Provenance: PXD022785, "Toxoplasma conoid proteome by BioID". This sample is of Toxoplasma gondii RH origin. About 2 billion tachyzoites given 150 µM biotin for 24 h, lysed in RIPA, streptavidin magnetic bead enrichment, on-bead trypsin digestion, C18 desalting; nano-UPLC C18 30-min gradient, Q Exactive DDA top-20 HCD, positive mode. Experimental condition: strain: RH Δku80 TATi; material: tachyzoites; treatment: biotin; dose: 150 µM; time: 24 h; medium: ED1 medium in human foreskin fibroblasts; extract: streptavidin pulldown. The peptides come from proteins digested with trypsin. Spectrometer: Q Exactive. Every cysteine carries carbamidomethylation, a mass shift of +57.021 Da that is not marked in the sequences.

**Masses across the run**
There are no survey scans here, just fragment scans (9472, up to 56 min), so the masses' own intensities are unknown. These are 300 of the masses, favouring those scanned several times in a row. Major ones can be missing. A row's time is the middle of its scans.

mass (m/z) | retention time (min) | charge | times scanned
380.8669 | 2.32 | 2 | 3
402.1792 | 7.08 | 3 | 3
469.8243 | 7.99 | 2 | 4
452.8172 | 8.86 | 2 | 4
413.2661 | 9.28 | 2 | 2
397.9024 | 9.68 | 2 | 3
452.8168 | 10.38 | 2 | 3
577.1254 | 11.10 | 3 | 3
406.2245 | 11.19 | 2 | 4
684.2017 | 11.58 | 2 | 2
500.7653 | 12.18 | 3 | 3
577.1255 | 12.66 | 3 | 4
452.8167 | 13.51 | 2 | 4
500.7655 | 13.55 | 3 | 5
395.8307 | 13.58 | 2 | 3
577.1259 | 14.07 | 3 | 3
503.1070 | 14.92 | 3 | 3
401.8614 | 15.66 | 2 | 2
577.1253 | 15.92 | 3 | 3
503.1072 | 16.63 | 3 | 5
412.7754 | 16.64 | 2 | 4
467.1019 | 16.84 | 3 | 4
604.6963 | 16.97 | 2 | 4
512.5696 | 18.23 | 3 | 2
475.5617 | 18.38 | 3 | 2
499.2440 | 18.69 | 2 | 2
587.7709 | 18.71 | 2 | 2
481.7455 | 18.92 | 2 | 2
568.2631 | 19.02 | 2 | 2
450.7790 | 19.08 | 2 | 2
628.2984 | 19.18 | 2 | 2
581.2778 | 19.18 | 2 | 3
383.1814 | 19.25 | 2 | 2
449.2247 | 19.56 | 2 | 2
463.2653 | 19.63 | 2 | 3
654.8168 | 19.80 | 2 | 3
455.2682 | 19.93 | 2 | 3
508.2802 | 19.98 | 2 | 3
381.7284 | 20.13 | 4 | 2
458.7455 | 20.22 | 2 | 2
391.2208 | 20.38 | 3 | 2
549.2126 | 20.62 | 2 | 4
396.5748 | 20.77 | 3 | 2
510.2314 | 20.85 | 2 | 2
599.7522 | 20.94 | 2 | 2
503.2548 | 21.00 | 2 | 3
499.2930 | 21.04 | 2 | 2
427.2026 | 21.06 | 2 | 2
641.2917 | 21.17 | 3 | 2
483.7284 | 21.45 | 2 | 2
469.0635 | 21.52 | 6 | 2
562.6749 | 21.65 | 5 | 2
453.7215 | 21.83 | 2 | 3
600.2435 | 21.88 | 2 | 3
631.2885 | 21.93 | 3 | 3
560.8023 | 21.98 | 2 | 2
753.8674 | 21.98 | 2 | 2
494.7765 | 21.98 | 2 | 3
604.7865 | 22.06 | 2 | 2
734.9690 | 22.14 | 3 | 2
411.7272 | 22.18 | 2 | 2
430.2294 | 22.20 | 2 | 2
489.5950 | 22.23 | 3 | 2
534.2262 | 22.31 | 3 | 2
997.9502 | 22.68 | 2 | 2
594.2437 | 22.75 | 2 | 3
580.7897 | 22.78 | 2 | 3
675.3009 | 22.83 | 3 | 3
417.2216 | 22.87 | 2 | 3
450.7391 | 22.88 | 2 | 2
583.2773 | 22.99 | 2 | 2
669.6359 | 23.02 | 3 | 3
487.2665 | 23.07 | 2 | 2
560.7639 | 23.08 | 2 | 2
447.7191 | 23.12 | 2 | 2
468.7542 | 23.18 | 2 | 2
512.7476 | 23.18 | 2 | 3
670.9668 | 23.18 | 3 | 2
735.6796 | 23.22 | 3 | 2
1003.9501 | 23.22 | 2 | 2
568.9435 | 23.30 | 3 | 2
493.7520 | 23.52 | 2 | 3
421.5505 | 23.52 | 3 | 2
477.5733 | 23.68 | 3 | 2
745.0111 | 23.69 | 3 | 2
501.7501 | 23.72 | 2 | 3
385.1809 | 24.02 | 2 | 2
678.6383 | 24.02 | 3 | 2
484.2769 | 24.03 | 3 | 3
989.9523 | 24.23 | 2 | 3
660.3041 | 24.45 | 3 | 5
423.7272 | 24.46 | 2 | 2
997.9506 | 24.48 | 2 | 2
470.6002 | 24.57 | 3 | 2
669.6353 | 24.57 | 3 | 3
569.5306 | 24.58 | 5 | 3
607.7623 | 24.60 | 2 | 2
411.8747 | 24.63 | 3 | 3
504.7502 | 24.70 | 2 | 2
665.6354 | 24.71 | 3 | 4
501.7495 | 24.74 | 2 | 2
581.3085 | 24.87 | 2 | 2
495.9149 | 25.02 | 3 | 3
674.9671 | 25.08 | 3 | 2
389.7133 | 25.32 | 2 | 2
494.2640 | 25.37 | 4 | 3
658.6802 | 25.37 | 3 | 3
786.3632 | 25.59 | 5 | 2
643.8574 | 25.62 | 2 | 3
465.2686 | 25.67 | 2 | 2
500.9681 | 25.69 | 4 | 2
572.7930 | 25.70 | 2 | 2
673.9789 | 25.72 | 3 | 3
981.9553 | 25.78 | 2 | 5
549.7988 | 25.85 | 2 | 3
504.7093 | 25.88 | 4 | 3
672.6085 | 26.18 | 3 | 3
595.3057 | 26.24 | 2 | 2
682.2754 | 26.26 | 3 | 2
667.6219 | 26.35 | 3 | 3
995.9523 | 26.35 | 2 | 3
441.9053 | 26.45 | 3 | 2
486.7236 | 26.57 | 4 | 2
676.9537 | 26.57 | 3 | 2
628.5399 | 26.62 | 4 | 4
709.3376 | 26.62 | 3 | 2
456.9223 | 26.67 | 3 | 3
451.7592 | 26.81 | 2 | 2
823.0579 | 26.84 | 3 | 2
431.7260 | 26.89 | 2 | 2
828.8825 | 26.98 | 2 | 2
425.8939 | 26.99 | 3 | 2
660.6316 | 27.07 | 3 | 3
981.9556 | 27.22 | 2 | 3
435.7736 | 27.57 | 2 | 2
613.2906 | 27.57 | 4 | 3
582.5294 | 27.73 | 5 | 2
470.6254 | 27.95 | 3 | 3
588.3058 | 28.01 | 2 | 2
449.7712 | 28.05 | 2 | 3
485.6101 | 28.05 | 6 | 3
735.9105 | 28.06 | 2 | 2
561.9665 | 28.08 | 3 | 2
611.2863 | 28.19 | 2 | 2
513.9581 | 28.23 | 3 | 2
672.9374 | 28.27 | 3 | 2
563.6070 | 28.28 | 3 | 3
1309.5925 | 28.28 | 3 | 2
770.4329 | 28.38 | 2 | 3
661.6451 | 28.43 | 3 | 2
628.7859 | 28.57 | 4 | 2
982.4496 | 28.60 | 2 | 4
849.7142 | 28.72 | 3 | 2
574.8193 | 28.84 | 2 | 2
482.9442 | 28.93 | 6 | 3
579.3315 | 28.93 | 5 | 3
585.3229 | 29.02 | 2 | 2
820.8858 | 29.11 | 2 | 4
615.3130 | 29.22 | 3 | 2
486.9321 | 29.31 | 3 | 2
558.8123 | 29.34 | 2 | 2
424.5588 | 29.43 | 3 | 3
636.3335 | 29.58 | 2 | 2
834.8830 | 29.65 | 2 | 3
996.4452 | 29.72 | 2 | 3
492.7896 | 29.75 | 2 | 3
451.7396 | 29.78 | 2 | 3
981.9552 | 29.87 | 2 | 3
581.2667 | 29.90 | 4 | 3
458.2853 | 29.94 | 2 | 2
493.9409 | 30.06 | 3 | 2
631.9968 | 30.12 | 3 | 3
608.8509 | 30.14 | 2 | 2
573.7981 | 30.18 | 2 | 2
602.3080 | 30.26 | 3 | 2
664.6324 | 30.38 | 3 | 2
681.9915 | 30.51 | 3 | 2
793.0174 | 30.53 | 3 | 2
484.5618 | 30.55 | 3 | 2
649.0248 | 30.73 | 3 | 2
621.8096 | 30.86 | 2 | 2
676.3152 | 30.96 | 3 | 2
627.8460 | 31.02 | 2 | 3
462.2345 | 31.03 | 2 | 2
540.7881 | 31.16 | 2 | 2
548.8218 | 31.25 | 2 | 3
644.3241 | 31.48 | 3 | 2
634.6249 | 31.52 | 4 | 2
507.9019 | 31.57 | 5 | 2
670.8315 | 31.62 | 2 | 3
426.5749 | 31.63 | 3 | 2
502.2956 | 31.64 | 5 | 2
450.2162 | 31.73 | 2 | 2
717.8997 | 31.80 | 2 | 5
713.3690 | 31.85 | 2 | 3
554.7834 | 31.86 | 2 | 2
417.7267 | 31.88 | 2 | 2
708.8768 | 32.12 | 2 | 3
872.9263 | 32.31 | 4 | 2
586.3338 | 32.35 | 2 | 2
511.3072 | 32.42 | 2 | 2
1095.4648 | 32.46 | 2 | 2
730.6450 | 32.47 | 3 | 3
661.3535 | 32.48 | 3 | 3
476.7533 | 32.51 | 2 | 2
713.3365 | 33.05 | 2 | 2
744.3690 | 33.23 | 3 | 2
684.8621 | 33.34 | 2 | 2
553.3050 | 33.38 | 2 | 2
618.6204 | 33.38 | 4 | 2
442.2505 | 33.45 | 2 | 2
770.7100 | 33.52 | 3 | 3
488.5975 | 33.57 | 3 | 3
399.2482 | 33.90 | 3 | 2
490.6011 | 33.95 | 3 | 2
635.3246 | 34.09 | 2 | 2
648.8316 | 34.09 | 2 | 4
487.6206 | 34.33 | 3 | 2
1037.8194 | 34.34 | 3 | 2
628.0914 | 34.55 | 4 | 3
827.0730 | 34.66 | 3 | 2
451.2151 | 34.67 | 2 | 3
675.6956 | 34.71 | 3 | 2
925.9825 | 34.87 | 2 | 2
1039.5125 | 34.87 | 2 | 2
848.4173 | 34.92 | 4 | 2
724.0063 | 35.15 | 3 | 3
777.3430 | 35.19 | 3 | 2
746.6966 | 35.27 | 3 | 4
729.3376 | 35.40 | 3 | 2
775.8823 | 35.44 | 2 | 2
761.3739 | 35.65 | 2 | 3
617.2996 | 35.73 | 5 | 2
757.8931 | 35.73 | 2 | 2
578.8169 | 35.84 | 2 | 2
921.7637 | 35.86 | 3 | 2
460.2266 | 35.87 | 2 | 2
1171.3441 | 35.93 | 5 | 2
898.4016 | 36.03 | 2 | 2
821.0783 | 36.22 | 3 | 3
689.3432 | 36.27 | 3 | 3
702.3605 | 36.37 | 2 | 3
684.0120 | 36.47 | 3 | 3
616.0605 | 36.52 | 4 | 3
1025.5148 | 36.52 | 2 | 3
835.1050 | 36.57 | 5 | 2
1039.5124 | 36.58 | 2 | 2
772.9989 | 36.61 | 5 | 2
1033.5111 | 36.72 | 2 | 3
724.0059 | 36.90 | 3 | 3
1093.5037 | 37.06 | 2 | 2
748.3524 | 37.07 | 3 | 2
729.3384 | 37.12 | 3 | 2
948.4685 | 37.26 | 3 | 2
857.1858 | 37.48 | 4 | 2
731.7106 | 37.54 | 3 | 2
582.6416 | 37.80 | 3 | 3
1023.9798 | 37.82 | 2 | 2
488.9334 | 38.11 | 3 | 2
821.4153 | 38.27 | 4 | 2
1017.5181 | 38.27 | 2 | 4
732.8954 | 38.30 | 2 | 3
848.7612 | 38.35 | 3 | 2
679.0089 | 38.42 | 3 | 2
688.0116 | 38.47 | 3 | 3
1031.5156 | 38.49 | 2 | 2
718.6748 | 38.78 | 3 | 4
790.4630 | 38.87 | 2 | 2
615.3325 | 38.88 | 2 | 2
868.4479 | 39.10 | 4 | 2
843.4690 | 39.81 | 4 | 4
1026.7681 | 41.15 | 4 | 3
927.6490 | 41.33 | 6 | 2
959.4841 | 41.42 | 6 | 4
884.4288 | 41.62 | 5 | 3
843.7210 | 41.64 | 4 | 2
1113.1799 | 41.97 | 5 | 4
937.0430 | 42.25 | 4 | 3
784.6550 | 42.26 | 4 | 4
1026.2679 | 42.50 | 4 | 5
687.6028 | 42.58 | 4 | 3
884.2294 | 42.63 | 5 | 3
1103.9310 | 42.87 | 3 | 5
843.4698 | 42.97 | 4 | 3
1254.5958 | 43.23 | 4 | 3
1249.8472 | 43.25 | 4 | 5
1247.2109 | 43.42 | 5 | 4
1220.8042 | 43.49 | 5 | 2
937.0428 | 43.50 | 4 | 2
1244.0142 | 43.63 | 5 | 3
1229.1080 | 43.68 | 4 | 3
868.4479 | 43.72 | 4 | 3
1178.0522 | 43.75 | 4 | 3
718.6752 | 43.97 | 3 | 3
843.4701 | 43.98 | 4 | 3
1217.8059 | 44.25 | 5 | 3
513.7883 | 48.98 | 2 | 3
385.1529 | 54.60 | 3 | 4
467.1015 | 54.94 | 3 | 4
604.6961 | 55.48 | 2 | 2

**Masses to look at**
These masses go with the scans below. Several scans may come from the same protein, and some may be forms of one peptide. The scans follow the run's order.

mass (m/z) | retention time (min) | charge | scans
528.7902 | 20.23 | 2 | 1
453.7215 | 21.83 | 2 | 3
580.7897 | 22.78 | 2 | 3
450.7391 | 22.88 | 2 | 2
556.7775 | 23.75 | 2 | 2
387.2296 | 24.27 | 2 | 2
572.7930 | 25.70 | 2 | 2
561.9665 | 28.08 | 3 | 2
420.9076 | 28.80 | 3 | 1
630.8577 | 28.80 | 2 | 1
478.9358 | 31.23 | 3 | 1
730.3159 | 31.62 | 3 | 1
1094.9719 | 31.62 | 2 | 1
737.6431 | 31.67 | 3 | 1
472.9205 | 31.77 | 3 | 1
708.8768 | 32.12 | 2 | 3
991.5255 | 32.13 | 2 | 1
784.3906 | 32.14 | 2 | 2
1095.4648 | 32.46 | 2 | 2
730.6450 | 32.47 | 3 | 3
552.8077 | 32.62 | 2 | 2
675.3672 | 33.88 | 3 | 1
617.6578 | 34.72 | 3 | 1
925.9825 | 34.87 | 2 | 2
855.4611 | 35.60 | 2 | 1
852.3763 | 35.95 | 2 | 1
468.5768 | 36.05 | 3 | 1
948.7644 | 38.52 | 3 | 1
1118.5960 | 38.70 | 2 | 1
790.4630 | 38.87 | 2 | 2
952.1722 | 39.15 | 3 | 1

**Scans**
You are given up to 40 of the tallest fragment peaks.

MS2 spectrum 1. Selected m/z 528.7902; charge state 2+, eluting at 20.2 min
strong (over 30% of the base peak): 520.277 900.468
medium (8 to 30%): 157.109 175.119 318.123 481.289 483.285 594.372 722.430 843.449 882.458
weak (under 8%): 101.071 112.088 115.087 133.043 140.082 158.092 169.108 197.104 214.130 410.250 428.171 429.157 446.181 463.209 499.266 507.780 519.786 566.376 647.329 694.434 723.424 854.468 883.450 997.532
Fragment assignments: 520.277: p-NH3 2+, 900.468: y8, 722.430: b7, 594.372: b6, 175.119: y1, 157.109: y1-H2O, 843.449: y7, 318.123: y2-NH3, 481.289: b5, 882.458: b8, 647.329: y5, 112.088: imm(R-NH3), 197.104: b2-NH3, 566.376: a6, 158.092: y1-NH3, 446.181: y3-NH3, 410.250: b4, 519.786: p-H2O 2+, 854.468: a8, 133.043: imm(C(cam)), 214.130: b2, 883.450: y8-NH3, 463.209: y3, 694.434: a7, 101.071: imm(Q)
Ranking: {"RGPVAIQCR": "99%"}
Protein: pyruvate carboxylase (TGRH88_026910, A0A7J6K8Z0)

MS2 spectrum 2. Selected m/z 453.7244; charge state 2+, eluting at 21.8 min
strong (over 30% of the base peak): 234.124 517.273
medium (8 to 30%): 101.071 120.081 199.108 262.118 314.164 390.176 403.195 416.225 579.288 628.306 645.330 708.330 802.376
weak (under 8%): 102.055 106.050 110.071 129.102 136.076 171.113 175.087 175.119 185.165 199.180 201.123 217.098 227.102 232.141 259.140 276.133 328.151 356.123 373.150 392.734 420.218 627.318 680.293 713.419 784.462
Fragment assignments: 517.273: y5, 234.124: a2, 645.330: y6, 120.081: imm(F), 403.195: y4-NH3, 101.071: imm(Q), 390.176: b3, 628.306: y6-NH3, 262.118: b2, 314.164: y6-H2O 2+, 175.119: y1, 420.218: y4, 627.318: y6-H2O, 276.133: internal-FQ, 373.150: b3-NH3, 232.141: y2, 259.140: y5 2+
Ranking: {"NFQPSTGR": "99%"}
Protein: pyruvate carboxylase (TGRH88_026910, A0A7J6K8Z0)

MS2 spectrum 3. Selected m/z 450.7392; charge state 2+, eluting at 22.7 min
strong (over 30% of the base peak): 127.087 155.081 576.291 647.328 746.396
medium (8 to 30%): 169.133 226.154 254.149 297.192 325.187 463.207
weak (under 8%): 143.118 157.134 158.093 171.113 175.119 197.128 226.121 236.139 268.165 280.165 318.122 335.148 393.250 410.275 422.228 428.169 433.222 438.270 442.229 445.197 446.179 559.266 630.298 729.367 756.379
Compared with scan 1, this peptide measures about 156.10 Da lighter. Shared peaks include scan 1's y1, y3 and y5. Moved by the same mass: scan 1's b4 to 254.149 (b3 here), b5 to 325.187 (b4 here), b6 to 438.270 (b5 here).
Fragment assignments: 647.328: y5, 155.081: b2, 127.087: a2, 576.291: y4, 746.396: y6, 463.207: y3, 254.149: b3, 226.154: a3, 325.187: b4, 169.133: internal-PV-CO, 297.192: a4, 335.148: y2, 175.119: y1, 318.122: y2-NH3, 236.139: b3-H2O, 422.228: y7 2+, 446.179: y3-NH3, 197.128: internal-PV, 410.275: a5, 445.197: y3-H2O, 630.298: y5-NH3, 268.165: internal-PVA, 559.266: y4-NH3, 171.113: internal-VA, 158.093: y1-NH3, 438.270: b5, 143.118: internal-VA-CO, 729.367: y6-NH3, 442.229: p-NH3 2+
Ranking: {"GPVAIQCR": "99%"}
Protein: pyruvate carboxylase (TGRH88_026910, A0A7J6K8Z0)

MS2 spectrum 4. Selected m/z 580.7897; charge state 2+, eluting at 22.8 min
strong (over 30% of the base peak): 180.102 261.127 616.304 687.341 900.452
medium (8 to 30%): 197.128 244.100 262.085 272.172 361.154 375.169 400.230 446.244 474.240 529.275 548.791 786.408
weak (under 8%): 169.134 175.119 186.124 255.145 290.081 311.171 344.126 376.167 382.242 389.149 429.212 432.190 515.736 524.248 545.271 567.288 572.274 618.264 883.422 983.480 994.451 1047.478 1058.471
Fragment assignments: 687.341: y7, 900.452: y9, 261.127: b2, 616.304: y6, 375.169: b3, 786.408: y8, 548.791: p-CH4SO 2+, 400.230: y4, 446.244: a4, 272.172: y2, 361.154: internal-M[Oxidation]NV, 474.240: b4, 262.085: internal-M[Oxidation]N, 197.128: b2-CH4SO, 529.275: y5, 255.145: y2-NH3, 524.248: y10 2+, 1047.478: y10, 883.422: y9-NH3, 515.736: y10-NH3 2+, 311.171: b3-CH4SO, 572.274: p-NH3 2+, 432.190: internal-M[Oxidation]NVA, 175.119: y1, 545.271: b5
Ranking: {"IM[Oxidation]NVASEGAPR": "99%"}
Protein: pyruvate carboxylase (TGRH88_026910, A0A7J6K8Z0)

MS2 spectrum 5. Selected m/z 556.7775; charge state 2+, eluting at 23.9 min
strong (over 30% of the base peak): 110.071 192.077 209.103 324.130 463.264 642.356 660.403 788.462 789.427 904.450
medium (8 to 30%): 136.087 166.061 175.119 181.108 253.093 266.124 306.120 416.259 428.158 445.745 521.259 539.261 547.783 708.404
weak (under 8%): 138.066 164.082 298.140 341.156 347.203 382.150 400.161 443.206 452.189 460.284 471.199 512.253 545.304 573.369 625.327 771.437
Fragment assignments: 209.103: b2, 904.450: y8, 642.356: y6, 324.130: b3, 789.427: y7, 110.071: imm(H), 181.108: a2, 521.259: y9 2+, 306.120: b3-H2O, 175.119: y1, 253.093: internal-HD, 416.259: y4, 443.206: a4, 471.199: b4, 298.140: internal-PEA, 625.327: y6-NH3, 545.304: y5, 512.253: y9-H2O 2+, 400.161: internal-HDF
Ranking: {"AHDFPEAVAR": "99%"}
Protein: pyruvate carboxylase (TGRH88_026910, A0A7J6K8Z0)
Apparently also in the isolation window: DAHQSLLATR, 2+, precursor 556.30. Ions: 347.203: y3, 452.189: b4, 460.284: y4, 573.369: y5, 660.403: y6, 788.462: y7

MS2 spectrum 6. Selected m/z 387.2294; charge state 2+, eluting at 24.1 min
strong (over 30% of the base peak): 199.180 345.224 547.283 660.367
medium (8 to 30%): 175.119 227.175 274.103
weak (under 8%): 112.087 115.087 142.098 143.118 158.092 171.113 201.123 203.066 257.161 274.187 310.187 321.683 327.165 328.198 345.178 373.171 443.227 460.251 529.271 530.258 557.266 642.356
Fragment assignments: 547.283: y5, 199.180: a2, 660.367: y6, 345.224: y3, 175.119: y1, 227.175: b2, 274.103: internal-SDA, 642.356: y6-H2O, 460.251: y4, 257.161: y2-NH3, 158.092: y1-NH3, 328.198: y3-NH3, 203.066: internal-SD, 530.258: y5-NH3, 373.171: internal-SDAV, 143.118: internal-AV-CO, 274.187: y2, 529.271: y5-H2O, 171.113: internal-AV, 443.227: y4-NH3, 201.123: internal-LS, 112.087: imm(R-NH3), 321.683: y6-H2O 2+
Ranking: {"ILSDAVR": "99%"}
Protein: pyruvate carboxylase (TGRH88_026910, A0A7J6K8Z0)

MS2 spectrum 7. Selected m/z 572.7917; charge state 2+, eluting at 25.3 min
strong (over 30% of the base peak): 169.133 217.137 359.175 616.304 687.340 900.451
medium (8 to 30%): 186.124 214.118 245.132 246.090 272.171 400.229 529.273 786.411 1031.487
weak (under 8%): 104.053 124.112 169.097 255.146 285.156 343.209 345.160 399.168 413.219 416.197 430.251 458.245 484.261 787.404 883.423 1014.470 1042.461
Compared with scan 4, the neutral mass is about 16.00 Da lighter. The peaks in common include scan 4's y2, y4, y7, y8 and y9. Shifted by that mass: scan 4's b2 to 245.132, b3 to 359.175, b4 to 458.245, b5 to 529.273, y10 to 1031.487.
Fragment assignments: 687.340: y7, 900.451: y9, 217.137: a2, 616.304: b6, 359.175: b3, 245.132: b2, 786.411: y8, 186.124: internal-NV-CO, 400.229: y4, 246.090: internal-MN, 1031.487: y10, 214.118: internal-NV, 529.273: b5, 272.171: y2, 345.160: internal-MNV, 255.146: y2-NH3, 883.423: y9-NH3, 285.156: internal-NVA, 416.197: internal-MNVA, 1014.470: y10-NH3, 458.245: b4, 104.053: imm(M), 343.209: y3, 169.097: internal-AP
Ranking: {"IMNVASEGAPR": "99%"}
Protein: pyruvate carboxylase (TGRH88_026910, A0A7J6K8Z0)

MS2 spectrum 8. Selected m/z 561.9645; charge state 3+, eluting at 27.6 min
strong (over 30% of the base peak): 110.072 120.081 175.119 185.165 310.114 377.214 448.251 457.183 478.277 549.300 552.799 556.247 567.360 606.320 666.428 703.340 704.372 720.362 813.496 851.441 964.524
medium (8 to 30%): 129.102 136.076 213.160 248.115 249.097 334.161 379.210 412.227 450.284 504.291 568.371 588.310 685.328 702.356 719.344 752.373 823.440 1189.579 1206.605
Fragment assignments: 448.251: y4, 606.320: y6, 720.362: y7, 851.441: b7, 185.165: a2, 377.214: y3, 175.119: y1, 110.072: imm(H), 120.081: imm(F), 549.300: y5, 964.524: b8, 703.340: y7-NH3, 704.372: b6, 478.277: b4, 213.160: b2, 1189.579: y11-NH3, 702.356: y7-H2O, 450.284: a4, 588.310: y6-H2O, 823.440: a7, 1206.605: y11, 379.210: internal-LQH
Ranking: {"VLQHPEFLNGTATTR": "99%"}
Protein: pyruvate carboxylase (TGRH88_026910, A0A7J6K8Z0)

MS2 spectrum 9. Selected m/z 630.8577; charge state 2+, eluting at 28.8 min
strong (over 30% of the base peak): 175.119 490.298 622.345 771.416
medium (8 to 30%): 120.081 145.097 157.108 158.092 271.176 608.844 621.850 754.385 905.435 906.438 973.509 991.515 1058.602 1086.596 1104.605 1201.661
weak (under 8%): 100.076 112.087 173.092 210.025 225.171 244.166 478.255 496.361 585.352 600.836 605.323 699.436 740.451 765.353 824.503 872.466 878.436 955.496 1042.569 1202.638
Fragment assignments: 622.345: p-NH3 2+, 490.298: y4, 771.416: b6, 175.119: y1, 1104.605: y9, 1086.596: b9, 973.509: b8, 157.108: y1-H2O, 1058.602: a9, 991.515: y8, 621.850: p-H2O 2+, 271.176: y2-NH3, 754.385: b6-NH3, 158.092: y1-NH3, 955.496: b8-H2O, 878.436: y7, 496.361: b4, 112.087: imm(R-NH3), 765.353: y6, 872.466: b7, 478.255: b8-H2O 2+, 605.323: y5
Ranking: {"RLLLCDTTLR": "99%"}
Protein: pyruvate carboxylase (TGRH88_026910, A0A7J6K8Z0)

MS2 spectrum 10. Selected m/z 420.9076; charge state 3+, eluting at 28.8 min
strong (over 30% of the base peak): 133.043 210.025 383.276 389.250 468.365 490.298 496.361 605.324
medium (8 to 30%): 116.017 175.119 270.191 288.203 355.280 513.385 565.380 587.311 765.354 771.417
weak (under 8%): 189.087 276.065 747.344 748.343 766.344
The same neutral mass as scan 9, in a different charge state and at about the same time. Recurring here: scan 9's b4, b6, y1, y4, y5 and y6.
Fragment assignments: 496.361: b4, 383.276: b3, 605.324: y5, 133.043: imm(C(cam)), 490.298: y4, 468.365: a4, 389.250: y3, 355.280: a3, 175.119: y1, 765.354: y6, 270.191: b2, 587.311: y5-H2O, 288.203: y2, 771.417: b6, 747.344: y6-H2O, 276.065: internal-CD
Ranking: {"RLLLCDTTLR": "99%"}
Protein: pyruvate carboxylase (TGRH88_026910, A0A7J6K8Z0)

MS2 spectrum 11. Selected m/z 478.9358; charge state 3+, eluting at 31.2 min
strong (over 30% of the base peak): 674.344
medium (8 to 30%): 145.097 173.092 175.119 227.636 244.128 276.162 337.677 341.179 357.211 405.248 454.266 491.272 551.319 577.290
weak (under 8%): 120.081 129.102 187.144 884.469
Fragment assignments: 674.344: y6, 577.290: y5, 454.266: b5, 551.319: b6, 405.248: internal-IPPP, 337.677: y6 2+, 491.272: y9 2+, 244.128: b3, 357.211: b4, 173.092: b2, 145.097: a2, 175.119: y1, 884.469: y8
Ranking: {"TAAIPPPLPSSVER": "99%"}
Protein: pyruvate carboxylase (TGRH88_026910, A0A7J6K8Z0)

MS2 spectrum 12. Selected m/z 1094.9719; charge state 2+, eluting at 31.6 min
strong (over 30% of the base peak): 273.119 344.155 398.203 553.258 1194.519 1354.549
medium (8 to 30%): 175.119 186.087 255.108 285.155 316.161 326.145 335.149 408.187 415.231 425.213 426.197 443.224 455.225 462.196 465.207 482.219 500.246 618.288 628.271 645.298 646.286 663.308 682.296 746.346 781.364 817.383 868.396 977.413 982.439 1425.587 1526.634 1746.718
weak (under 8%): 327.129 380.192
Fragment assignments: 344.155: b4, 1194.519: y10, 1354.549: y11, 553.258: y4, 273.119: b3, 1526.634: y13, 443.224: b5, 335.149: y2, 682.296: y5, 482.219: y3, 316.161: a4, 1425.587: y12, 1746.718: y15, 982.439: y8, 426.197: b5-NH3, 415.231: a5, 425.213: b5-H2O, 663.308: b7, 645.298: b7-H2O, 175.119: y1, 255.108: b3-H2O, 285.155: internal-NAV, 817.383: b9-H2O, 868.396: y7, 646.286: b7-NH3, 326.145: b4-H2O, 186.087: internal-NA, 746.346: b8-H2O, 781.364: y6, 977.413: b10-H2O, 500.246: b6, 327.129: b4-NH3
Ranking: {"GTNAVGYTACPDNSVEAFCR": "99%"}
Protein: pyruvate carboxylase (TGRH88_026910, A0A7J6K8Z0)

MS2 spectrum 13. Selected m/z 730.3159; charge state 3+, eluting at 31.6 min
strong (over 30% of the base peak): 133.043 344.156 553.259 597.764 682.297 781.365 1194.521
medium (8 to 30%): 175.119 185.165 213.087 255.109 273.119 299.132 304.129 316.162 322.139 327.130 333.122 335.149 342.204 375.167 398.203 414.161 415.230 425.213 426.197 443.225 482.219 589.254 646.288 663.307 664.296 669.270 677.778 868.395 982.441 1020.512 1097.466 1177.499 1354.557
The same neutral mass as scan 12, in a different charge state and at about the same time. Recurring here: that scan's y3, y4, y5, y6, y7, y8, y10 and y11.
Fragment assignments: 682.297: y5, 1194.521: y10, 344.156: b4, 553.259: y4, 133.043: imm(C(cam)), 781.365: y6, 597.764: y10 2+, 482.219: y3, 868.395: y7, 677.778: y11 2+, 982.441: y8, 273.119: b3, 327.130: b4-NH3, 443.225: b5, 316.162: a4, 335.149: y2, 1177.499: y10-NH3, 175.119: y1, 589.254: y10-NH3 2+, 213.087: internal-PD, 669.270: y11-NH3 2+, 426.197: b5-NH3, 255.109: b3-H2O, 415.230: a5, 663.307: b7, 1097.466: y9, 304.129: internal-GYT-H2O, 646.288: b7-NH3, 414.161: internal-PDNS, 322.139: internal-GYT, 425.213: b5-H2O, 1354.557: y11, 333.122: internal-TAC
Ranking: {"GTNAVGYTACPDNSVEAFCR": "99%"}
Protein: pyruvate carboxylase (TGRH88_026910, A0A7J6K8Z0)

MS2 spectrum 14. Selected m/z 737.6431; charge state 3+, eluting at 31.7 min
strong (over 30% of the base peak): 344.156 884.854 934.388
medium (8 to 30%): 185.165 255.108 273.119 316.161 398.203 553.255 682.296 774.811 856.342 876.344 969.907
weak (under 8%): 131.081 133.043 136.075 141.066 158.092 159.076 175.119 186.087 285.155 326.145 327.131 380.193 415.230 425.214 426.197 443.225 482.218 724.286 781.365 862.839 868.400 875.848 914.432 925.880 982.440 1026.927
Relative to scan 12, the neutral mass is about 21.98 Da heavier. Recurring here: scan 12's b5, y1, y3, y4, y5, y6, y7 and y8.
Fragment assignments: 884.854: y15 2+, 934.388: y16 2+, 344.156: b4, 682.296: y5, 273.119: b3, 856.342: y14 2+, 553.255: y4, 316.161: a4, 774.811: y13 2+, 969.907: y17 2+, 255.108: b3-H2O, 876.344: y15-NH3 2+, 982.440: y8, 186.087: internal-NA, 443.225: b5, 781.365: y6, 141.066: b2-H2O, 175.119: y1, 1026.927: y18 2+, 724.286: y12 2+, 868.400: y7, 159.076: b2, 482.218: y3, 875.848: y15-H2O 2+, 131.081: a2, 327.131: b4-NH3, 426.197: b5-NH3, 285.155: internal-NAV, 158.092: y1-NH3, 326.145: b4-H2O, 415.230: a5, 925.880: y16-NH3 2+, 425.214: b5-H2O, 133.043: imm(C(cam)), 136.075: imm(Y)
Ranking: {"GTNAVGYTACPDNSVEAFCR plus a sodium ion in place of a proton (+21.982 Da), site not determined": "90%"}
Protein: pyruvate carboxylase (TGRH88_026910, A0A7J6K8Z0)

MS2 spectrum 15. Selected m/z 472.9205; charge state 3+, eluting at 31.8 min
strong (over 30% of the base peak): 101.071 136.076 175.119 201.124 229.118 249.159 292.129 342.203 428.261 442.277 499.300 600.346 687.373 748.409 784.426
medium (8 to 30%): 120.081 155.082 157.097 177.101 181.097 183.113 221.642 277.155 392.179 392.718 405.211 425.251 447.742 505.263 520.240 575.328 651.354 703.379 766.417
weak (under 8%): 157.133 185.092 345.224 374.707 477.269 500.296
Fragment assignments: 136.076: imm(Y), 600.346: y6, 229.118: b2, 499.300: y5, 442.277: y4, 784.426: y8, 201.124: a2, 687.373: y7, 292.129: internal-YQ, 175.119: y1, 342.203: b3, 101.071: imm(Q), 249.159: internal-LY-CO, 221.642: y4 2+, 766.417: y8-H2O, 392.718: y8 2+, 392.179: internal-DLY, 277.155: internal-LY, 425.251: y4-NH3, 157.097: internal-PS-CO, 405.211: internal-LYQ, 447.742: y9-H2O 2+, 505.263: b4, 520.240: internal-DLYQ, 155.082: internal-GP, 345.224: y3, 185.092: internal-PS, 477.269: a4
Ranking: {"IDLYQPSTGPGIR": "99%"}
Protein: pyruvate carboxylase (TGRH88_026910, A0A7J6K8Z0)

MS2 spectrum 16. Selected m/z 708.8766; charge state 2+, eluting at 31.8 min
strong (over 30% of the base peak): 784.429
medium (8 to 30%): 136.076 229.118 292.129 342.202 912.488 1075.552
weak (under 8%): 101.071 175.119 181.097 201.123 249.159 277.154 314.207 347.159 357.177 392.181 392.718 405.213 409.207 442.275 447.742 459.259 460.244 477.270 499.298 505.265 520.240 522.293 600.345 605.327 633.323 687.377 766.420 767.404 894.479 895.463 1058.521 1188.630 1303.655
The same neutral mass as scan 15, at another charge and at about the same time. The peaks in common include scan 15's b4, y1, y4, y5, y6, y7, y8 and y8 2+.
Fragment assignments: 784.429: y8, 342.202: b3, 912.488: y9, 229.118: b2, 292.129: internal-YQ, 1075.552: y10, 136.076: imm(Y), 895.463: y9-NH3, 477.270: a4, 249.159: internal-LY-CO, 447.742: y9-H2O 2+, 520.240: internal-DLYQ, 392.181: internal-DLY, 499.298: y5, 277.154: internal-LY, 505.265: b4, 405.213: internal-LYQ, 687.377: y7, 201.123: a2, 175.119: y1, 633.323: b5, 600.345: y6, 101.071: imm(Q), 392.718: y8 2+, 442.275: y4, 894.479: y9-H2O, 314.207: a3, 766.420: y8-H2O, 1188.630: y11, 767.404: y8-NH3, 605.327: a5, 1303.655: y12, 1058.521: y10-NH3
Ranking: {"IDLYQPSTGPGIR": "99%"}
Protein: pyruvate carboxylase (TGRH88_026910, A0A7J6K8Z0)

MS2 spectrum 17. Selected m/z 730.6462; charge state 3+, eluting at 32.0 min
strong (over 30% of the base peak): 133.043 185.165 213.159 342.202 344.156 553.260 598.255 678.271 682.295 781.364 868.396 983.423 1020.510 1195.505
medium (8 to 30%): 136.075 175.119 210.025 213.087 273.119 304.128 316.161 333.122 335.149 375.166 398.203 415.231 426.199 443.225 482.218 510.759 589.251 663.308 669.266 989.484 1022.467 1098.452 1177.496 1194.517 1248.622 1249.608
Compared with scan 12, the neutral mass is about 0.99 Da heavier. The peaks in common include that scan's b7, y1, y2, y3, y4, y5, y6 and y7. Moved by the same mass: scan 12's y8 to 983.423, y10 to 1195.505.
Fragment assignments: 1195.505: y10, 133.043: imm(C(cam)), 682.295: y5, 598.255: y10 2+, 344.156: b4, 553.260: y4, 983.423: y8, 781.364: y6, 678.271: y11 2+, 868.396: y7, 482.218: y3, 175.119: y1, 213.087: internal-PD, 273.119: b3, 443.225: b5, 1098.452: y9, 335.149: y2, 316.161: a4, 333.122: internal-TAC, 1177.496: y10-H2O, 136.075: imm(Y), 669.266: y11-H2O 2+, 663.308: b7, 426.199: b5-NH3, 589.251: y10-H2O 2+, 415.231: a5
Ranking: {"GTNAVGYTACPDN[Deamidated]SVEAFCR": "99%"}
Protein: pyruvate carboxylase (TGRH88_026910, A0A7J6K8Z0)

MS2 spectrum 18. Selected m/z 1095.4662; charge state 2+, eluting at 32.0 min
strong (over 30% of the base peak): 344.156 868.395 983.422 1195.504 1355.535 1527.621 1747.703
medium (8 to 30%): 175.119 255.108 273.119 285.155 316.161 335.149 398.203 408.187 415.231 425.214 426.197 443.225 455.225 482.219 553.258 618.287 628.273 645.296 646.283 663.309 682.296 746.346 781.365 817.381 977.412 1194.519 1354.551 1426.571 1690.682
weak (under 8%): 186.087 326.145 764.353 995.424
Same neutral mass as scan 17, in a different charge state and at about the same time. The peaks in common include scan 17's y2, y3, y4, y5, y6, y7, y8 and y10.
Fragment assignments: 1195.504: y10, 344.156: b4, 868.395: y7, 1355.535: y11, 983.422: y8, 1527.621: y13, 1747.703: y15, 1426.571: y12, 553.258: y4, 443.225: b5, 273.119: b3, 682.296: y5, 316.161: a4, 482.219: y3, 335.149: y2, 415.231: a5, 426.197: b5-NH3, 663.309: b7, 645.296: b7-H2O, 425.214: b5-H2O, 285.155: internal-NAV, 817.381: b9-H2O, 977.412: b10-H2O, 781.365: y6, 646.283: b7-NH3, 175.119: y1, 746.346: b8-H2O, 255.108: b3-H2O, 1690.682: y14, 326.145: b4-H2O, 995.424: b10, 764.353: b8, 186.087: internal-NA
Ranking: {"GTNAVGYTACPDN[Deamidated]SVEAFCR": "99%"}
Protein: pyruvate carboxylase (TGRH88_026910, A0A7J6K8Z0)

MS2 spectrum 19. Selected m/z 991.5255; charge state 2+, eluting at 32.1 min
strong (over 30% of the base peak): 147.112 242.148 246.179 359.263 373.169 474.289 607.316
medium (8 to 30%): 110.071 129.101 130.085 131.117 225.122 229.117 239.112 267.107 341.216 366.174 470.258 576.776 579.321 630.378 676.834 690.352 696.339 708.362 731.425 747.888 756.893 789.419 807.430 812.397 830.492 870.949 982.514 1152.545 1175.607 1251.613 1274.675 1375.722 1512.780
Fragment assignments: 242.148: b2, 147.112: y1, 246.179: y2, 474.289: y4, 359.263: y3, 607.316: b5, 373.169: internal-TGVD, 708.362: b6, 341.216: b3, 1175.607: y11, 982.514: p-H2O 2+, 756.893: y14 2+, 129.101: y1-H2O, 110.071: imm(H), 130.085: y1-NH3, 731.425: y7, 807.430: b7, 630.378: y6, 789.419: b7-H2O, 579.321: a5, 1375.722: y13, 812.397: b15 2+, 1274.675: y12, 870.949: y16 2+, 267.107: internal-EH, 470.258: b4, 239.112: internal-HT, 225.122: b2-NH3, 747.888: y14-H2O 2+, 1251.613: b11, 576.776: b10 2+, 229.117: internal-VE, 696.339: b13-H2O 2+, 690.352: b6-H2O, 1152.545: b10, 830.492: y8, 676.834: b12 2+, 366.174: internal-VEH, 1512.780: y14
Ranking: {"LQVEHTVSEEVTGVDLVK": "99%"}
Protein: pyruvate carboxylase (TGRH88_026910, A0A7J6K8Z0)

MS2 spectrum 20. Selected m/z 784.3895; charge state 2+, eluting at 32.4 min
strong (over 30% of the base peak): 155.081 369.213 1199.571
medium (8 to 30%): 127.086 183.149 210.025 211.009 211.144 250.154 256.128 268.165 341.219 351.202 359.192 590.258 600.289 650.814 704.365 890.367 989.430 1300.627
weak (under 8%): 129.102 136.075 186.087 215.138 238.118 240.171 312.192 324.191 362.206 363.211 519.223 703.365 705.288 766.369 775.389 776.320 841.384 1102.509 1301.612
Fragment assignments: 1199.571: y11, 155.081: b2, 369.213: b4, 351.202: b4-H2O, 268.165: b3, 341.219: a4, 600.289: y11 2+, 890.367: y8, 127.086: a2, 359.192: y3, 989.430: y9, 250.154: b3-H2O, 211.144: internal-PL, 590.258: y5, 183.149: internal-PL-CO, 650.814: y12 2+, 1300.627: y12, 312.192: internal-PLT, 240.171: a3, 775.389: p-H2O 2+, 129.102: y1-H2O, 776.320: y7, 1102.509: y10, 705.288: y6, 519.223: y4, 215.138: internal-LT, 186.087: internal-NA
Ranking: {"GPLTPLVNADACPDK": "99%"}
Protein: pyruvate carboxylase (TGRH88_026910, A0A7J6K8Z0)

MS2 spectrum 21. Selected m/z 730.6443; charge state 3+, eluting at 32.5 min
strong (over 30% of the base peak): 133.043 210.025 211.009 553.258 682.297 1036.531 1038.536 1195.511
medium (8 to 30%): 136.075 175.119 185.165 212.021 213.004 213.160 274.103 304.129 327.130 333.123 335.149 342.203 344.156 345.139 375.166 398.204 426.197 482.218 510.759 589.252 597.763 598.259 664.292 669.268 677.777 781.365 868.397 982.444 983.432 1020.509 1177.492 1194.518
The same precursor as scan 17 and at about the same time. A modification may sit on another residue here, which would move the fragments between the two sites. The peaks in common include scan 17's y1, y2, y3, y4, y5, y6 and y7.
Fragment assignments: 682.297: y5, 553.258: y4, 133.043: imm(C(cam)), 1194.518: y10, 482.218: y3, 781.365: y6, 868.397: y7, 677.777: y11 2+, 345.139: b4, 597.763: y10 2+, 335.149: y2, 175.119: y1, 136.075: imm(Y), 664.292: b7, 669.268: y11-NH3 2+, 274.103: b3, 327.130: b4-H2O, 426.197: b5-H2O, 982.444: y8, 1177.492: y10-NH3, 589.252: y10-NH3 2+, 333.123: internal-TAC
Ranking: {"GTN[Deamidated]AVGYTACPDNSVEAFCR": "95%"}
Protein: pyruvate carboxylase (TGRH88_026910, A0A7J6K8Z0)

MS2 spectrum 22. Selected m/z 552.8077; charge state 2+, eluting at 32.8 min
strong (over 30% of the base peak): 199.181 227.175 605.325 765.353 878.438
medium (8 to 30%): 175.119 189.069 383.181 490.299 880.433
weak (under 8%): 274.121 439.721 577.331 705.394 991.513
Compared with scan 9, this peptide measures about 156.10 Da lighter. Shared peaks include scan 9's y1, y4, y5, y6, y7 and y8.
Fragment assignments: 199.181: a2, 765.353: y6, 878.438: y7, 227.175: b2, 605.325: y5, 490.299: y4, 175.119: y1, 383.181: y6 2+, 991.513: y8, 274.121: internal-LC, 439.721: y7 2+
Ranking: {"LLLCDTTLR": "99%"}
Protein: pyruvate carboxylase (TGRH88_026910, A0A7J6K8Z0)

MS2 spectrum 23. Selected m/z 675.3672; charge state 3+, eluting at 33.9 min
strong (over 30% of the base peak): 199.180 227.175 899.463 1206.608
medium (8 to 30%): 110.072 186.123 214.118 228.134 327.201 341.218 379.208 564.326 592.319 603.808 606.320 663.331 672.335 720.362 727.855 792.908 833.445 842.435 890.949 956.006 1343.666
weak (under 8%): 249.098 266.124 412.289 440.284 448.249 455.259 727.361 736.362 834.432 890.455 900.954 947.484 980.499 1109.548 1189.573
Against scan 8, the neutral mass is about 340.21 Da heavier. Recurring here: that scan's y4, y6, y7 and y11.
Fragment assignments: 199.180: a2, 899.463: y16 2+, 1206.608: y11, 227.175: b2, 341.218: b3, 792.908: y14 2+, 672.335: y12 2+, 720.362: y7, 956.006: y17 2+, 214.118: internal-NV, 890.949: y16-NH3 2+, 663.331: y12-H2O 2+, 186.123: internal-NV-CO, 842.435: y15 2+, 327.201: internal-LNV, 1343.666: y12, 110.072: imm(H), 379.208: internal-LQH, 606.320: y6, 727.855: y13-NH3 2+, 228.134: internal-LN, 603.808: y11 2+, 833.445: y8, 727.361: y13-H2O 2+, 947.484: y17-NH3 2+, 1189.573: y11-NH3, 455.259: internal-NVLQ, 890.455: y16-H2O 2+, 440.284: b4, 412.289: a4, 736.362: y13 2+, 1109.548: y10, 448.249: y4, 266.124: internal-QH
Ranking: {"ILNVLQHPEFLNGTATTR": "99%"}
Protein: pyruvate carboxylase (TGRH88_026910, A0A7J6K8Z0)

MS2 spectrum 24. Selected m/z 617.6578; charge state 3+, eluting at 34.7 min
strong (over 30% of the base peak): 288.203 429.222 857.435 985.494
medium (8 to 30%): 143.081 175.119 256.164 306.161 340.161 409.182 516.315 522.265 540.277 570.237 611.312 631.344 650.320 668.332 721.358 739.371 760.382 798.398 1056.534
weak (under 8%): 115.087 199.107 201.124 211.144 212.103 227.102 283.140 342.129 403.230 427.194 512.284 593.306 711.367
Fragment assignments: 857.435: y7, 288.203: y2, 429.222: y7 2+, 985.494: y9, 1056.534: y10, 798.398: y17 2+, 760.382: y6, 256.164: b3, 631.344: y5, 570.237: internal-PEDLD, 175.119: y1, 516.315: y4, 143.081: b2, 340.161: internal-PGGAG, 342.129: internal-PED, 283.140: internal-PGGA, 227.102: internal-PE, 211.144: internal-IP, 427.194: internal-PGGAGS, 199.107: internal-PE-CO, 115.087: a2, 403.230: y3, 212.103: internal-PGG, 201.124: internal-SI
Ranking: {"AAIPGGAGSIAGAPEDLDLR": "99%"}
Protein: pyruvate carboxylase (TGRH88_026910, A0A7J6K8Z0)

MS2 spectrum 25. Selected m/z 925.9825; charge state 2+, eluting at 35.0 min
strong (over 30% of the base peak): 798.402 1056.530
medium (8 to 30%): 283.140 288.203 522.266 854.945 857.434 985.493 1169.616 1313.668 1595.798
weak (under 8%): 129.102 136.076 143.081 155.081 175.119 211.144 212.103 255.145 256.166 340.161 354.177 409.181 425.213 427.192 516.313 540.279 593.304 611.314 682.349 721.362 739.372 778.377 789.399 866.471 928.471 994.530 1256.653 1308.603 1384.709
The same neutral mass as scan 24, at another charge and at about the same time. Recurring here: scan 24's b3, y1, y2, y4, y7, y9, y10 and y17 2+.
Fragment assignments: 798.402: y17 2+, 1056.530: y10, 857.434: y7, 288.203: y2, 985.493: y9, 1595.798: y17, 1169.616: y11, 1313.668: y13, 283.140: internal-PGGA, 854.945: y18 2+, 789.399: y17-H2O 2+, 516.313: y4, 340.161: internal-PGGAG, 928.471: y8, 212.103: internal-PGG, 1256.653: y12, 427.192: internal-PGGAGS, 175.119: y1, 721.362: y15 2+, 256.166: b3, 211.144: internal-IP, 682.349: b9, 1384.709: y14, 155.081: internal-PG, 143.081: b2, 866.471: b11, 994.530: b13
Ranking: {"AAIPGGAGSIAGAPEDLDLR": "99%"}
Protein: pyruvate carboxylase (TGRH88_026910, A0A7J6K8Z0)

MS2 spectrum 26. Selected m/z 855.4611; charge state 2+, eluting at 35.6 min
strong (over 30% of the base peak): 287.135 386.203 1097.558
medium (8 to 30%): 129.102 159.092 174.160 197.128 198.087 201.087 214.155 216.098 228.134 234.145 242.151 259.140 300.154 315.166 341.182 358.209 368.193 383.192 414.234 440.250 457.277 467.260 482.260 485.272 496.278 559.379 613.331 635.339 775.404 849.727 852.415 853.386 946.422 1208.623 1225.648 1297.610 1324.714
Fragment assignments: 386.203: b5, 287.135: b4, 1324.714: y11, 1208.623: y10-NH3, 228.134: internal-GAV, 358.209: a5, 216.098: b3, 129.102: y1-H2O, 485.272: b6, 315.166: internal-SGAV, 1225.648: y10, 259.140: a4, 198.087: b3-H2O, 368.193: b5-H2O, 613.331: b7, 467.260: b6-H2O, 559.379: y5, 457.277: a6
Ranking: {"ASGAVVQPYYDSLLVK": "90%"}
Protein: pyruvate carboxylase (TGRH88_026910, A0A7J6K8Z0)

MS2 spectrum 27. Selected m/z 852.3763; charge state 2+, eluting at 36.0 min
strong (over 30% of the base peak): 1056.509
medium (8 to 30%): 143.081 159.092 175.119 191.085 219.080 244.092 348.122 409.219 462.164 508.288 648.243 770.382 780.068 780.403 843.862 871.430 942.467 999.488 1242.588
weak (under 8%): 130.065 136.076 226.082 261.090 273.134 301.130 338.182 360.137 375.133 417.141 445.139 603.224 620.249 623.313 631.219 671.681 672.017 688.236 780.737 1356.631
Fragment assignments: 1056.509: y10, 999.488: y9, 871.430: y7, 191.085: a2, 1242.588: y11, 219.080: b2, 508.288: y4, 409.219: y3, 843.862: p-NH3 2+, 770.382: y6, 462.164: b4, 648.243: b5, 942.467: y8, 175.119: y1, 244.092: internal-EN, 348.122: b3, 159.092: imm(W), 1356.631: y12, 623.313: y5, 338.182: y2, 273.134: internal-NW-CO, 631.219: b5-NH3, 226.082: internal-EN-H2O, 620.249: a5, 301.130: internal-NW, 688.236: b6-NH3, 375.133: internal-MEN, 261.090: internal-ME, 136.076: imm(Y), 445.139: b4-NH3
Ranking: {"SMENWGGATFDVAYR": "99%"}
Protein: pyruvate carboxylase (TGRH88_026910, A0A7J6K8Z0)

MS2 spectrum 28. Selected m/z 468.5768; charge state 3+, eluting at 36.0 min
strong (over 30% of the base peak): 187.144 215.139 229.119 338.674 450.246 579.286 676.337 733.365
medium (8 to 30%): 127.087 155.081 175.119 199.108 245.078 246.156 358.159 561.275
Fragment assignments: 187.144: a2, 450.246: y4, 733.365: y7, 579.286: y5, 338.674: y6 2+, 229.119: internal-LD, 676.337: y6, 215.139: b2, 245.078: internal-DE, 175.119: y1, 127.087: internal-GP-CO, 155.081: internal-GP, 561.275: y5-H2O, 358.159: internal-LDE, 246.156: y2
Ranking: {"TLLDEVGPEGFAR": "99%"}
Protein: pyruvate carboxylase (TGRH88_026910, A0A7J6K8Z0)

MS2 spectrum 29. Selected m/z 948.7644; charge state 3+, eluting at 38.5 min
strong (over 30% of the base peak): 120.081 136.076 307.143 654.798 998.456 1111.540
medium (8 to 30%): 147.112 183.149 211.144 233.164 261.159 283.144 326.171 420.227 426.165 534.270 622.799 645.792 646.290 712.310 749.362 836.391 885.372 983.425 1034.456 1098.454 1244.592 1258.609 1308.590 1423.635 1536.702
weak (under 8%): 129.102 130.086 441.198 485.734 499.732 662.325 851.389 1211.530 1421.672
Fragment assignments: 654.798: y11 2+, 120.081: imm(F), 307.143: y2, 1111.540: b9, 998.456: b8, 136.076: imm(Y), 1098.454: y9, 1308.590: y11, 326.171: internal-DPL, 836.391: y7, 426.165: internal-FYD, 1258.609: b10, 183.149: internal-PL-CO, 885.372: b7, 1536.702: b12, 749.362: y6, 983.425: y8, 233.164: a2, 534.270: y4, 147.112: y1, 622.799: y11-CH4SO 2+, 712.310: y12 2+, 1034.456: y9-CH4SO, 420.227: y3, 1244.592: y11-CH4SO, 646.290: y11-NH3 2+, 261.159: b2, 211.144: internal-PL, 645.792: y11-H2O 2+, 441.198: internal-DPLD, 130.086: y1-NH3, 129.102: y1-H2O, 1421.672: b11, 1211.530: y10, 662.325: y5, 499.732: b8 2+
Ranking: {"FIDEHNELLFYDPLDM[Oxidation]SSQNICK": "99%"}
Protein: pyruvate carboxylase (TGRH88_026910, A0A7J6K8Z0)

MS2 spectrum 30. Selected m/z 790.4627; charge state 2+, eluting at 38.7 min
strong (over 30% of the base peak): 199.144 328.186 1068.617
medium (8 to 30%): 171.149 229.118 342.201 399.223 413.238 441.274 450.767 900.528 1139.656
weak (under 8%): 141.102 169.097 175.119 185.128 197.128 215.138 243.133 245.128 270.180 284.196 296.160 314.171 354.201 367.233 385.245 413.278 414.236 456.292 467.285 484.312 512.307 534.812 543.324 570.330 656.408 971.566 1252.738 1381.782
Fragment assignments: 1068.617: y10, 328.186: b3, 199.144: b2, 900.528: y8, 1139.656: y11, 171.149: a2, 450.767: y8 2+, 413.238: internal-VEIA, 441.274: b4, 229.118: internal-VE, 342.201: internal-VEI, 314.171: internal-EIA, 543.324: y5, 169.097: internal-AP, 512.307: b5, 243.133: internal-EI, 215.138: internal-EI-CO, 456.292: y4, 1252.738: y12, 971.566: y9, 656.408: y6, 484.312: a5, 534.812: y10 2+, 141.102: internal-AP-CO, 185.128: internal-IA, 570.330: y11 2+, 296.160: internal-EIA-H2O, 245.128: internal-PF, 413.278: a4, 175.119: y1, 1381.782: y13
Ranking: {"VVEIAPAPFLSPALR": "99%"}
Protein: pyruvate carboxylase (TGRH88_026910, A0A7J6K8Z0)

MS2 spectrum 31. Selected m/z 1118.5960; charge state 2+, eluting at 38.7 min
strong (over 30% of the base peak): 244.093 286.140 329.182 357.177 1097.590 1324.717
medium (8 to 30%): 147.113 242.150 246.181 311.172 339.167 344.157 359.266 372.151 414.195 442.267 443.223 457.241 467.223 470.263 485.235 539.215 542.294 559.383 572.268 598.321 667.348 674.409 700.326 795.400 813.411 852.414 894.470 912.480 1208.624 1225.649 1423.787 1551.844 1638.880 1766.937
Compared with scan 26, this peptide measures about 526.27 Da heavier. Shared peaks include that scan's y5, y10 and y11. Moved by the same mass: scan 26's b4 to 813.411 (b10 here), b5 to 912.480 (b11 here).
Fragment assignments: 357.177: b4, 1097.590: y9, 244.093: internal-DGA, 329.182: a4, 286.140: b3, 1324.717: y11, 1208.624: y10-NH3, 442.267: a5, 559.383: y5, 1225.649: y10, 242.150: internal-GAI, 539.215: internal-PYYD, 470.263: b5, 813.411: b10, 1423.787: y12, 912.480: b11, 339.167: b4-H2O, 598.321: b7, 359.266: y3, 1638.880: y15, 246.181: y2, 1551.844: y14, 795.400: b10-H2O, 674.409: y6, 147.113: y1, 1766.937: y17, 894.470: b11-H2O, 667.348: b8-H2O
Ranking: {"LDGAIGASGAVVQPYYDSLLVK": "99%"}
Protein: pyruvate carboxylase (TGRH88_026910, A0A7J6K8Z0)

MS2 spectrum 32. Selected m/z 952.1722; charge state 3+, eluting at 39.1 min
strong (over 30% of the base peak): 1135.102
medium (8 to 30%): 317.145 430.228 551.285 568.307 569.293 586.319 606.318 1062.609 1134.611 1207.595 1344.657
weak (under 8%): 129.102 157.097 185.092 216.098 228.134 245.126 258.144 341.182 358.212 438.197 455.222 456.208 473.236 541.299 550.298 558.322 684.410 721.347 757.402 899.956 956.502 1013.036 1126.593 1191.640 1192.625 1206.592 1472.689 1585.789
Fragment assignments: 1135.102: y20 2+, 1207.595: y11, 606.318: y6, 586.319: b6, 430.228: internal-TTNI, 569.293: b6-NH3, 1344.657: y12, 568.307: b6-H2O, 317.145: internal-TTN, 129.102: a2, 1126.593: y20-NH3 2+, 721.347: y7, 341.182: b4-H2O, 956.502: y17 2+, 1585.789: y14, 1191.640: y21 2+, 455.222: b5-H2O, 684.410: internal-PFILNV, 216.098: internal-TN, 157.097: b2, 358.212: internal-IPF, 473.236: b5, 258.144: b3, 245.126: internal-PF, 558.322: a6, 456.208: b5-NH3, 1013.036: y18 2+, 899.956: y16 2+, 228.134: internal-NI
Ranking: {"GVTTNIPFILNVLQHPEFLN[Deamidated]GTATTR": "99%"}
Protein: pyruvate carboxylase (TGRH88_026910, A0A7J6K8Z0)

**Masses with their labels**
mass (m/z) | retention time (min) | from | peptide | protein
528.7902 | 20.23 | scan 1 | RGPVAIQCR | pyruvate carboxylase (A0A7J6K8Z0)
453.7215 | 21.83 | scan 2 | NFQPSTGR | pyruvate carboxylase (A0A7J6K8Z0)
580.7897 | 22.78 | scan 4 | IM[Oxidation]NVASEGAPR | pyruvate carboxylase (A0A7J6K8Z0)
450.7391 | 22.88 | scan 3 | GPVAIQCR | pyruvate carboxylase (A0A7J6K8Z0)
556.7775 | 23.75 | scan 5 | AHDFPEAVAR | pyruvate carboxylase (A0A7J6K8Z0)
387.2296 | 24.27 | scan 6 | ILSDAVR | pyruvate carboxylase (A0A7J6K8Z0)
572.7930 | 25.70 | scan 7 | IMNVASEGAPR | pyruvate carboxylase (A0A7J6K8Z0)
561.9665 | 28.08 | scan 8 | VLQHPEFLNGTATTR | pyruvate carboxylase (A0A7J6K8Z0)
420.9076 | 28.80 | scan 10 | RLLLCDTTLR | pyruvate carboxylase (A0A7J6K8Z0)
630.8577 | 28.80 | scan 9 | RLLLCDTTLR | pyruvate carboxylase (A0A7J6K8Z0)
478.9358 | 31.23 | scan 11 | TAAIPPPLPSSVER | pyruvate carboxylase (A0A7J6K8Z0)
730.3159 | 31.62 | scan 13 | GTNAVGYTACPDNSVEAFCR | pyruvate carboxylase (A0A7J6K8Z0)
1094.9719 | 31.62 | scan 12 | GTNAVGYTACPDNSVEAFCR | pyruvate carboxylase (A0A7J6K8Z0)
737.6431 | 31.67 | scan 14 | GTNAVGYTACPDNSVEAFCR with a sodium ion in place of a proton (+21.982 Da); the site is not settled | pyruvate carboxylase (A0A7J6K8Z0)
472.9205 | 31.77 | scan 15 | IDLYQPSTGPGIR | pyruvate carboxylase (A0A7J6K8Z0)
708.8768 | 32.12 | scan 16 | IDLYQPSTGPGIR | pyruvate carboxylase (A0A7J6K8Z0)
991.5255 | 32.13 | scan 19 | LQVEHTVSEEVTGVDLVK | pyruvate carboxylase (A0A7J6K8Z0)
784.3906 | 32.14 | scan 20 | GPLTPLVNADACPDK | pyruvate carboxylase (A0A7J6K8Z0)
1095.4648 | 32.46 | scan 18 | GTNAVGYTACPDN[Deamidated]SVEAFCR | pyruvate carboxylase (A0A7J6K8Z0)
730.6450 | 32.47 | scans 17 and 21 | GTNAVGYTACPDN[Deamidated]SVEAFCR | pyruvate carboxylase (A0A7J6K8Z0)
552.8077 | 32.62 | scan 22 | LLLCDTTLR | pyruvate carboxylase (A0A7J6K8Z0)
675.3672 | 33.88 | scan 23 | ILNVLQHPEFLNGTATTR | pyruvate carboxylase (A0A7J6K8Z0)
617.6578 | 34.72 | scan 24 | AAIPGGAGSIAGAPEDLDLR | pyruvate carboxylase (A0A7J6K8Z0)
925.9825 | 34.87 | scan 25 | AAIPGGAGSIAGAPEDLDLR | pyruvate carboxylase (A0A7J6K8Z0)
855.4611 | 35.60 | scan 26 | ASGAVVQPYYDSLLVK | pyruvate carboxylase (A0A7J6K8Z0)
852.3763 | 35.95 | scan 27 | SMENWGGATFDVAYR | pyruvate carboxylase (A0A7J6K8Z0)
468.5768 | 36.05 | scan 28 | TLLDEVGPEGFAR | pyruvate carboxylase (A0A7J6K8Z0)
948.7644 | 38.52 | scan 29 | FIDEHNELLFYDPLDM[Oxidation]SSQNICK | pyruvate carboxylase (A0A7J6K8Z0)
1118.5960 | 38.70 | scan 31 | LDGAIGASGAVVQPYYDSLLVK | pyruvate carboxylase (A0A7J6K8Z0)
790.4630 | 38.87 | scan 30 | VVEIAPAPFLSPALR | pyruvate carboxylase (A0A7J6K8Z0)
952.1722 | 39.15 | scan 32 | GVTTNIPFILNVLQHPEFLN[Deamidated]GTATTR | pyruvate carboxylase (A0A7J6K8Z0)

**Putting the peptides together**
- Scans 1, 2, 3, 4, 5, 6, 7, 8, 9, 10, 11, 12, 13, 14, 15, 16, 17, 18, 19, 20, 21, 22, 23, 24, 25, 26, 27, 28, 29, 30, 31 and 32: 23 peptides of pyruvate carboxylase (TGRH88_026910, A0A7J6K8Z0). These scans cover residues 447-461, 464-470, 501-518, 552-560, 569-611, 616-625, 637-685, 694-753, 757-769, 776-785, 817-831 and 859-878 of its 1391 residues.